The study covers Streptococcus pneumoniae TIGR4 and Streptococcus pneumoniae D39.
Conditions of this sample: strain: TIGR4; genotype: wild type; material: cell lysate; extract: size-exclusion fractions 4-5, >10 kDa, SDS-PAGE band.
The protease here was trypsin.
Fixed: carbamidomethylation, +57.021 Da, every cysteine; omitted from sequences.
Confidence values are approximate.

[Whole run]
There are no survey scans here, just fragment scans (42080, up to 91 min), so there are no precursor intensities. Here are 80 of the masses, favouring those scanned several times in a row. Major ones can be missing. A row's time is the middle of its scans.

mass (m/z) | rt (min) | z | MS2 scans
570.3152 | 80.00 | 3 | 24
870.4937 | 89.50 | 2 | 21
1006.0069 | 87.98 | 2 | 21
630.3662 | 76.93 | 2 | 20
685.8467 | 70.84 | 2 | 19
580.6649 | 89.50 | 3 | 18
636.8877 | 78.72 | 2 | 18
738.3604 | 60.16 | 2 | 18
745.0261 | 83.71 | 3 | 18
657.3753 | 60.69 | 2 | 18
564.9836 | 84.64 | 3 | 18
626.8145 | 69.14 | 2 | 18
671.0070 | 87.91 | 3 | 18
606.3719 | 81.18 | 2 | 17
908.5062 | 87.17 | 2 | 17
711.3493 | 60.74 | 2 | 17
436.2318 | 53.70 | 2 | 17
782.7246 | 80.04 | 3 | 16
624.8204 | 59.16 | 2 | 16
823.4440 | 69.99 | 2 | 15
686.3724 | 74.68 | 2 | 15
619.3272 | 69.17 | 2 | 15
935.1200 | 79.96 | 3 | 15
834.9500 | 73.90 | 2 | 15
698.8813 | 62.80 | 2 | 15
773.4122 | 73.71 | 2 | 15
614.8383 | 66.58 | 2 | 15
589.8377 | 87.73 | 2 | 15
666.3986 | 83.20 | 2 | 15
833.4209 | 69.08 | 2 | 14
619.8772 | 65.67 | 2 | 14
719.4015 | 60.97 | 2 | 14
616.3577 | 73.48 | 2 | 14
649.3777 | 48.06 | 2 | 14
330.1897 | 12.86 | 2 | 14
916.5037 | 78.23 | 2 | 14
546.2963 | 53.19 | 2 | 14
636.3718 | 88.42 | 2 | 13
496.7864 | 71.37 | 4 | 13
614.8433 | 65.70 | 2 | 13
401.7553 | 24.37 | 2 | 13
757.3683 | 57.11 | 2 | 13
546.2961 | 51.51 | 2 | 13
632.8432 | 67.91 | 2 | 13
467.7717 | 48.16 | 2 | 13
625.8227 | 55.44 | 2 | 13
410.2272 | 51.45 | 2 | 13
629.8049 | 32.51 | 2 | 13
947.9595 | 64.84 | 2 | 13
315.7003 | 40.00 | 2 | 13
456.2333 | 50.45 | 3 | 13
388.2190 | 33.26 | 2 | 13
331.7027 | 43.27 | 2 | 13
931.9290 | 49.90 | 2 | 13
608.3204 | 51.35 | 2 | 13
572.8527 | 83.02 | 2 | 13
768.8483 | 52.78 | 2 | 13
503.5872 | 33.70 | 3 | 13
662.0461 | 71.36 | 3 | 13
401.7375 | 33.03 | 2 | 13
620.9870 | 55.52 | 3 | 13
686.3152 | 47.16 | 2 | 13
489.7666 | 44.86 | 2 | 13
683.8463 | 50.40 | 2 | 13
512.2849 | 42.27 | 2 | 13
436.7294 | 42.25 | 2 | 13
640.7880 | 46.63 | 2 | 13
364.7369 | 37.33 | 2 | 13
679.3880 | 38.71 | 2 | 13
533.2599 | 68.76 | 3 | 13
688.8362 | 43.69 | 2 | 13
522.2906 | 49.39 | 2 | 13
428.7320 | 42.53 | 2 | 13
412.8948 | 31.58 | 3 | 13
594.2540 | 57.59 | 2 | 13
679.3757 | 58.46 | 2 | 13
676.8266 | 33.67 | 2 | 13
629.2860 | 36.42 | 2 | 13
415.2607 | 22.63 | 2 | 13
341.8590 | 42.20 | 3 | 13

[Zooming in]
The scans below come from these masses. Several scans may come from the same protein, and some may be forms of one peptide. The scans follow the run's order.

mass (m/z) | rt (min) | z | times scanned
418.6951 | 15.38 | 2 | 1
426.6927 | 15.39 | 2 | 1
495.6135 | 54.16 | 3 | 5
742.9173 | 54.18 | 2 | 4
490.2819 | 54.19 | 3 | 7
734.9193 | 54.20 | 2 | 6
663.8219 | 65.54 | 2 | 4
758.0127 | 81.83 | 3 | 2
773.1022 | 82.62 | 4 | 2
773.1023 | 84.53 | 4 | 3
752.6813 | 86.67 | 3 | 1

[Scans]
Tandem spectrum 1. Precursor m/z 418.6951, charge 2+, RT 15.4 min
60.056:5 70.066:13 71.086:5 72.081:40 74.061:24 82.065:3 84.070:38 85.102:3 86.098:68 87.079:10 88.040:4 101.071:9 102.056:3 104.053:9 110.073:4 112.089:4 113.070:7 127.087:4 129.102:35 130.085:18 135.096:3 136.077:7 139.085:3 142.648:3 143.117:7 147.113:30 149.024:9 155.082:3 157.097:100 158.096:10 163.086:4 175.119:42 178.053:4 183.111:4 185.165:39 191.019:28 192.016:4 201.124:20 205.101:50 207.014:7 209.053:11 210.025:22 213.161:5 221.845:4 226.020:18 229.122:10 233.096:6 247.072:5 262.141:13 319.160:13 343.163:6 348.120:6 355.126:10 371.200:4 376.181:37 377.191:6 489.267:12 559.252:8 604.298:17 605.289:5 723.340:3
Peptide candidates:
1) TMDIGGDK | 0.99
Assignments:
147.11: y_1
262.14: y_2
319.16: y_3
376.18: y_4
489.27: y_5
604.30: y_6
233.10: b_2
348.12: b_3
129.10: y_1-18
130.09: y_1-17
74.06: a_1
205.10: a_2
343.16: internal DIGG
86.10: immonium L/I
88.04: immonium D
104.05: immonium M

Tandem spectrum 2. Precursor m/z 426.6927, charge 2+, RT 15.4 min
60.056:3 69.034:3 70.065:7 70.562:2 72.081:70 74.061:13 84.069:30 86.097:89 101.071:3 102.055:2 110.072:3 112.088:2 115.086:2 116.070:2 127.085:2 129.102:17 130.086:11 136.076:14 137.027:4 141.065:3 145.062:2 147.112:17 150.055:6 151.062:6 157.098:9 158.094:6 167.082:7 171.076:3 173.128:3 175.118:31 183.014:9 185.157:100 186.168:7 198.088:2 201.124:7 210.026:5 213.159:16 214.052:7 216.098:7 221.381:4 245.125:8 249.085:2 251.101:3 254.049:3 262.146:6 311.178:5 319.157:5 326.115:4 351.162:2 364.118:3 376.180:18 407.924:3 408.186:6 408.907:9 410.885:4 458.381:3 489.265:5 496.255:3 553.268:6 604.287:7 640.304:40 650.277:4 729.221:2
Relative to scan 1, the neutral mass is about 16.00 Da heavier. The peaks in common include scan 1's y_1, y_3, y_4, y_5 and y_6. Shifted by that mass: that scan's b_3 to 364.12.
Peptide candidates:
1) TM[Oxidation]DIGGDK | 0.99
Assignments:
147.11: y_1
319.16: y_3
376.18: y_4
489.27: y_5
604.29: y_6
364.12: b_3
129.10: y_1-18
130.09: y_1-17
74.06: a_1
86.10: immonium L/I

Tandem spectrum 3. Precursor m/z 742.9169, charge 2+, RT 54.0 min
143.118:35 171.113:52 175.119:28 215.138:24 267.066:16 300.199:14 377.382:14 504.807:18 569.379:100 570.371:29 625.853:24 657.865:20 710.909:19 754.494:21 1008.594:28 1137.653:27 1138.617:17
Peptide candidates:
1) AVLEGM[Oxidation]NGKPVVVR | 0.90
Assignments:
175.12: y_1
569.38: y_5
754.49: y_7
657.87: y_12^2+
171.11: b_2
1008.59: y_10-64
143.12: a_2

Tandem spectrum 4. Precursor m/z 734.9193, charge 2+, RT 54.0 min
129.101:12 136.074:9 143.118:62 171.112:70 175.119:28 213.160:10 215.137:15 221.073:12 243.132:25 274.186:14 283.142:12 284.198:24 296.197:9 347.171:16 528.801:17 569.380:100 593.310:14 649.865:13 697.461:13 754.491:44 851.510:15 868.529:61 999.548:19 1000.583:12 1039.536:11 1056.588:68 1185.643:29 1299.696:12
Compared with scan 3, the neutral mass is about 16.00 Da lighter. The peaks in common include that scan's b_2, y_1, y_5 and y_7. Shifted by that mass, divided by the ion's charge: that scan's y_12^2+ to 649.87.
Peptide candidates:
1) AVLEGMNGKPVVVR | 0.99
Assignments:
175.12: y_1
274.19: y_2
569.38: y_5
697.46: y_6
754.49: y_7
868.53: y_8
1056.59: y_10
528.80: y_10^2+
1185.64: y_11
649.87: y_12^2+
171.11: b_2
284.20: b_3
851.51: y_8-17
143.12: a_2
213.16: internal VL
215.14: internal LE-28
243.13: internal LE
296.20: internal PVV

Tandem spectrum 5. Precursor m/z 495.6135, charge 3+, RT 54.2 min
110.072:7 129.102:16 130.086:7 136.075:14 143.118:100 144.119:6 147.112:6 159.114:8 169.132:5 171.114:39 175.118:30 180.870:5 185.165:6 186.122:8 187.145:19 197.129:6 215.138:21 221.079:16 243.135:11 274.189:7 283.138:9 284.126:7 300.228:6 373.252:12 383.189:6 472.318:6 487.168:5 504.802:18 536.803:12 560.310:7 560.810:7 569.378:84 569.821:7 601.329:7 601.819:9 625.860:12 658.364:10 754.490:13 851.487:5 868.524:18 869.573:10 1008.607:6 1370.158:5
The same neutral mass as scan 3, at another charge and at about the same time. Recurring here: scan 3's b_2, y_1, y_5 and y_7.
Peptide candidates:
1) AVLEGM[Oxidation]NGKPVVVR | 0.99
Assignments:
175.12: y_1
274.19: y_2
373.25: y_3
472.32: y_4
569.38: y_5
754.49: y_7
868.52: y_8
536.80: y_10^2+
601.33: y_11^2+
171.11: b_2
504.80: y_10-64^2+
143.12: a_2
169.13: internal PV-28
186.12: internal GK
197.13: internal PV
215.14: internal LE-28
243.14: internal LE

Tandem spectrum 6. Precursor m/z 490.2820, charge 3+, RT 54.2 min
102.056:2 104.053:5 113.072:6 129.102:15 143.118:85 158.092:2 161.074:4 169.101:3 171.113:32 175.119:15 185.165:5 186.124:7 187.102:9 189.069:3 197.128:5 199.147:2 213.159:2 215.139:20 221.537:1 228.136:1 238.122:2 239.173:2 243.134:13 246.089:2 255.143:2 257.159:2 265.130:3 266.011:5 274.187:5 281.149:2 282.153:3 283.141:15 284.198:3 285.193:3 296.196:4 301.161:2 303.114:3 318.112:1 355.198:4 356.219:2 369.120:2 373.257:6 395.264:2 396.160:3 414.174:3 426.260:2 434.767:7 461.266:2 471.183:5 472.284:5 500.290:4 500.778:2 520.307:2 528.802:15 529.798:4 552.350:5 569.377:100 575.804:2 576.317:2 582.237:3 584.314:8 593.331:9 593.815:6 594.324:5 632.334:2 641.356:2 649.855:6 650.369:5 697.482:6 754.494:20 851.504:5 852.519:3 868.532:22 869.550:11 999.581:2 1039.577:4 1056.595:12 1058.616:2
Same neutral mass as scan 4, at another charge and at about the same time. Shared peaks include scan 4's y_1, y_2, y_5, y_7, y_8, y_10, y_10^2+ and y_12^2+.
Peptide candidates:
1) AVLEGMNGKPVVVR | 0.99
Assignments:
175.12: y_1
274.19: y_2
373.26: y_3
569.38: y_5
285.19: y_5^2+
697.48: y_6
754.49: y_7
868.53: y_8
434.77: y_8^2+
999.58: y_9
500.29: y_9^2+
1056.60: y_10
528.80: y_10^2+
593.33: y_11^2+
649.86: y_12^2+
171.11: b_2
284.20: b_3
158.09: y_1-17
257.16: y_2-17
552.35: y_5-17
851.50: y_8-17
426.26: y_8-17^2+
1039.58: y_10-17
584.31: y_11-18^2+
641.36: y_12-17^2+
143.12: a_2
161.07: internal GM-28
185.17: internal VL-28
186.12: internal GK
189.07: internal GM
197.13: internal PV
213.16: internal VL
215.14: internal LE-28
243.13: internal LE
246.09: internal MN
296.20: internal PVV
303.11: internal GMN
318.11: internal EGM
395.26: internal PVVV
102.06: immonium E
104.05: immonium M

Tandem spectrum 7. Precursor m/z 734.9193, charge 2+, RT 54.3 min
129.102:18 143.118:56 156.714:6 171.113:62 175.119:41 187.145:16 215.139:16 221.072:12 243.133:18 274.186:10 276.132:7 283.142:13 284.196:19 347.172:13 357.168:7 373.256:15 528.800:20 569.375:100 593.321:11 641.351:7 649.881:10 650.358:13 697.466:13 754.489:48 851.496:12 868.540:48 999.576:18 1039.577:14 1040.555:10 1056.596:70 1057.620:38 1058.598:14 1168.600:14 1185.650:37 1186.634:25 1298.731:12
Same precursor as scan 4 and at about the same time. Recurring here: scan 4's y_2, y_5, y_6, y_7, y_8, y_10, y_10^2+ and y_11.
Peptide candidates:
1) AVLEGMNGKPVVVR | 0.99
Assignments:
175.12: y_1
274.19: y_2
373.26: y_3
569.38: y_5
697.47: y_6
754.49: y_7
868.54: y_8
999.58: y_9
1056.60: y_10
528.80: y_10^2+
1185.65: y_11
593.32: y_11^2+
1298.73: y_12
171.11: b_2
284.20: b_3
851.50: y_8-17
1039.58: y_10-17
1168.60: y_11-17
641.35: y_12-17^2+
143.12: a_2
215.14: internal LE-28
243.13: internal LE

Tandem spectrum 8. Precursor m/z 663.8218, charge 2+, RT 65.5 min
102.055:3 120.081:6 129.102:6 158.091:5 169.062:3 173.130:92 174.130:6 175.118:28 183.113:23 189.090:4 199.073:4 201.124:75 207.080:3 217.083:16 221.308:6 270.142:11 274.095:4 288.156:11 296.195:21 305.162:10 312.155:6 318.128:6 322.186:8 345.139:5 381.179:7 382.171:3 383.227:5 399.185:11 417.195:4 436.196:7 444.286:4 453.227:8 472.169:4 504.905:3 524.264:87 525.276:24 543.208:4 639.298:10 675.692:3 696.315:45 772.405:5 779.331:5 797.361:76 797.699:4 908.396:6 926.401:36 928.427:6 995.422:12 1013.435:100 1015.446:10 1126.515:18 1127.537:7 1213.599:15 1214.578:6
Peptide candidates:
1) ISISETGDAMFR | 0.99
Assignments:
175.12: y_1
322.19: y_2
453.23: y_3
524.26: y_4
639.30: y_5
696.32: y_6
797.36: y_7
399.19: y_7^2+
926.40: y_8
1013.44: y_9
1126.52: y_10
201.12: b_2
158.09: y_1-17
305.16: y_2-17
436.20: y_3-17
908.40: y_8-18
995.42: y_9-18
183.11: b_2-18
296.20: b_3-18
383.23: b_4-18
173.13: a_2
199.07: internal SE-18
217.08: internal SE
270.14: internal SIS-18
288.16: internal SIS
318.13: internal SET
345.14: internal TGDA
417.20: internal SISE
102.06: immonium E
120.08: immonium F

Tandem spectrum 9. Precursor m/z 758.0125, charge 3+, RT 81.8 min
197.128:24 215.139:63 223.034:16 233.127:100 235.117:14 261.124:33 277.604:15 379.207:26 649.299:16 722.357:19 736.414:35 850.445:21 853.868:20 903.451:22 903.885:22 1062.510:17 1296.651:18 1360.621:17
Peptide candidates:
1) ELPYFDM[Oxidation]PHEM[Oxidation]NPFLGFR | 0.60
Assignments:
379.21: y_3
736.41: y_6
850.45: y_7
1360.62: y_11
1296.65: y_11-64
215.14: a_2

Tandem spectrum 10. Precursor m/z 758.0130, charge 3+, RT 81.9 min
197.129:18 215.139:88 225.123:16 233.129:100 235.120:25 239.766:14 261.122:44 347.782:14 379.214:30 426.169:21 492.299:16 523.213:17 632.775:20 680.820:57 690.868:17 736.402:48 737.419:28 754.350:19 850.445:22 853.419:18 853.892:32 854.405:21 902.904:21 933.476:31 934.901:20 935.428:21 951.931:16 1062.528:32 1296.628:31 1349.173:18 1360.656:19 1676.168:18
Peptide candidates:
1) ELPYFDM[Oxidation]PHEM[Oxidation]NPFLGFR | 0.90
Assignments:
379.21: y_3
492.30: y_4
736.40: y_6
850.45: y_7
1360.66: y_11
680.82: y_11^2+
754.35: y_12^2+
225.12: b_2-18
215.14: a_2
426.17: internal YFD

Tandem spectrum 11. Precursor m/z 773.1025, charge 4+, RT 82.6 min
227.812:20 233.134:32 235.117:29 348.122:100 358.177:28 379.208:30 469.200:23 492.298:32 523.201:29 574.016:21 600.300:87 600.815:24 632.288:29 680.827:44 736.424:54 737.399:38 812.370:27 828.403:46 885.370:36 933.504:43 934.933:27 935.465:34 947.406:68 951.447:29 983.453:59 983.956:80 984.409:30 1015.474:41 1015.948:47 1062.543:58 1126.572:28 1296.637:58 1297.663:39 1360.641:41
Relative to scan 10, the neutral mass is about 817.36 Da heavier. Shared peaks include scan 10's y_3, y_4, y_11 and y_11^2+.
Peptide candidates:
1) TMDIGGDKELPYFDM[Oxidation]PHEM[Oxidation]NPFLGFR | 0.60
Assignments:
379.21: y_3
492.30: y_4
736.42: y_6
1360.64: y_11
680.83: y_11^2+
348.12: b_3
947.41: b_9
1062.54: y_9-64

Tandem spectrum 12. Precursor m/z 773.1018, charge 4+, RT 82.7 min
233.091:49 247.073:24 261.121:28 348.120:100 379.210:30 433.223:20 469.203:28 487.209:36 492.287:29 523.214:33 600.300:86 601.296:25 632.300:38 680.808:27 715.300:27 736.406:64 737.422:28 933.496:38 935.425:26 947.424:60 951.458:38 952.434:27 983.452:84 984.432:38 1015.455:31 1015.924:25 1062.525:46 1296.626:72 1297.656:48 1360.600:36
Against scan 10, this peptide measures about 817.36 Da heavier. Recurring here: scan 10's y_3, y_4 and y_6.
Peptide candidates:
1) TMDIGGDKELPYFDM[Oxidation]PHEM[Oxidation]NPFLGFR | 0.90
Assignments:
379.21: y_3
492.29: y_4
736.41: y_6
632.30: y_10^2+
1015.46: y_16^2+
348.12: b_3
947.42: b_9
933.50: y_8-64
600.30: y_10-64^2+
983.45: y_16-64^2+

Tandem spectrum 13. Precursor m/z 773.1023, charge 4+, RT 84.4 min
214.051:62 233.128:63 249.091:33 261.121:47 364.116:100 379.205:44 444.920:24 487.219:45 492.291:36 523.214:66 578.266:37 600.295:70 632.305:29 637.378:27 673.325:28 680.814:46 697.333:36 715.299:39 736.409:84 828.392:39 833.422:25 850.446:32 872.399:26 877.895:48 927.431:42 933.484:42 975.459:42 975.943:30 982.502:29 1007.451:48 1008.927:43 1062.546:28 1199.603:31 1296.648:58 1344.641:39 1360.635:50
The same precursor as scan 12, but 2 min later. A modification may sit on another residue here, which would move the fragments between the two sites. The peaks in common include that scan's y_3, y_4, y_6 and y_10^2+.
Peptide candidates:
1) TM[Oxidation]DIGGDKELPYFDMPHEM[Oxidation]NPFLGFR | 0.85
Assignments:
379.21: y_3
492.29: y_4
736.41: y_6
850.45: y_7
632.31: y_10^2+
1360.64: y_11
680.81: y_11^2+
1007.45: y_16^2+
249.09: b_2
364.12: b_3
833.42: y_7-17
933.48: y_8-64
600.30: y_10-64^2+
1296.65: y_11-64
578.27: b_11-18^2+
523.21: internal PYFD

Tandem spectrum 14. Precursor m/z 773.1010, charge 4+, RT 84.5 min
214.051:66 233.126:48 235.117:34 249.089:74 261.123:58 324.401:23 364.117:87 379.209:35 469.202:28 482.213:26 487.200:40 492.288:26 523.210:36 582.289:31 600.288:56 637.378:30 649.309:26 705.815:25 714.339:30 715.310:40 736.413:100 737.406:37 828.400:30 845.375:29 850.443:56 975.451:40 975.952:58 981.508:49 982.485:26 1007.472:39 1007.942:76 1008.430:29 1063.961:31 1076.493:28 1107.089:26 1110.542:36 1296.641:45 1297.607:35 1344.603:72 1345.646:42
Same precursor as scan 12, but 2 min later. A modification may sit on another residue here, which would move the fragments between the two sites. Shared peaks include scan 12's y_3, y_4 and y_6.
Peptide candidates:
1) TM[Oxidation]DIGGDKELPYFDM[Oxidation]PHEMNPFLGFR | 0.90
Assignments:
379.21: y_3
492.29: y_4
736.41: y_6
850.44: y_7
981.51: y_8
1110.54: y_9
1007.47: y_16^2+
249.09: b_2
364.12: b_3
482.21: b_9^2+
1076.49: b_10
975.45: y_16-64^2+
975.95: y_16-64^2+ isotope

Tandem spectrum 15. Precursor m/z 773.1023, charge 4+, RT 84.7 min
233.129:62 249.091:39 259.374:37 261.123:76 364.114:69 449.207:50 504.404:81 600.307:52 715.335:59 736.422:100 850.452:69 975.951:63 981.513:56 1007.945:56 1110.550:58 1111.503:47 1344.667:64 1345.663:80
Same precursor as scan 13 and at about the same time. A modification may sit on another residue here, which would move the fragments between the two sites. The peaks in common include that scan's b_2, b_3, y_6 and y_7.
Peptide candidates:
1) TM[Oxidation]DIGGDKELPYFDM[Oxidation]PHEMNPFLGFR | 0.90
Assignments:
736.42: y_6
850.45: y_7
981.51: y_8
1110.55: y_9
1344.67: y_11
249.09: b_2
364.11: b_3
233.13: internal PY-28
261.12: internal PY
1345.66: y_11 isotope

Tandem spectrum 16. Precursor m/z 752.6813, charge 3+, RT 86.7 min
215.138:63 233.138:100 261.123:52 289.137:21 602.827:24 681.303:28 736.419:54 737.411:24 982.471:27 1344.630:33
Peptide candidates:
1) ELPYFDM[Oxidation]PHEMNPFLGFR | 0.35
2) ELPYFDMPHEM[Oxidation]NPFLGFR | 0.20
Too few site-determining ions to place the modification firmly.
Assignments under the best match:
736.42: y_6
1344.63: y_11
215.14: a_2

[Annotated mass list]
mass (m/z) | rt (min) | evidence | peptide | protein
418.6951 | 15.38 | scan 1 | TMDIGGDK | ptsI
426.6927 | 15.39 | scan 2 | TM[Oxidation]DIGGDK | ptsI
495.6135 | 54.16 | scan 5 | AVLEGM[Oxidation]NGKPVVVR | ptsI
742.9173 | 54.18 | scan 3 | AVLEGM[Oxidation]NGKPVVVR | ptsI
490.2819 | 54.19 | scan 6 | AVLEGMNGKPVVVR | ptsI
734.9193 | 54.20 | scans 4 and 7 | AVLEGMNGKPVVVR | ptsI
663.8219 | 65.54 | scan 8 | ISISETGDAMFR | ptsI
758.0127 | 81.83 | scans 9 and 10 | ELPYFDM[Oxidation]PHEM[Oxidation]NPFLGFR | ptsI
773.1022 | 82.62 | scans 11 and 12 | TMDIGGDKELPYFDM[Oxidation]PHEM[Oxidation]NPFLGFR | ptsI
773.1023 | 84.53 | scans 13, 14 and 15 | TM[Oxidation]DIGGDKELPYFDM[Oxidation]PHEMNPFLGFR | ptsI
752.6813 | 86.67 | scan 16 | ELPYFDM[Oxidation]PHEMNPFLGFR (only a guess) | ptsI, if the peptide is right

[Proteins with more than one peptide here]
- Scans 1, 2, 3, 4, 5, 6, 7, 8, 10, 12, 13, 14 and 15: 5 peptides of Phosphoenolpyruvate-protein phosphotransferase (ptsI, A0A0H2ZMY1). These scans cover residues 321-360 and 364-375 of its 577 residues. Scans 9, 11 and 16 may belong here too.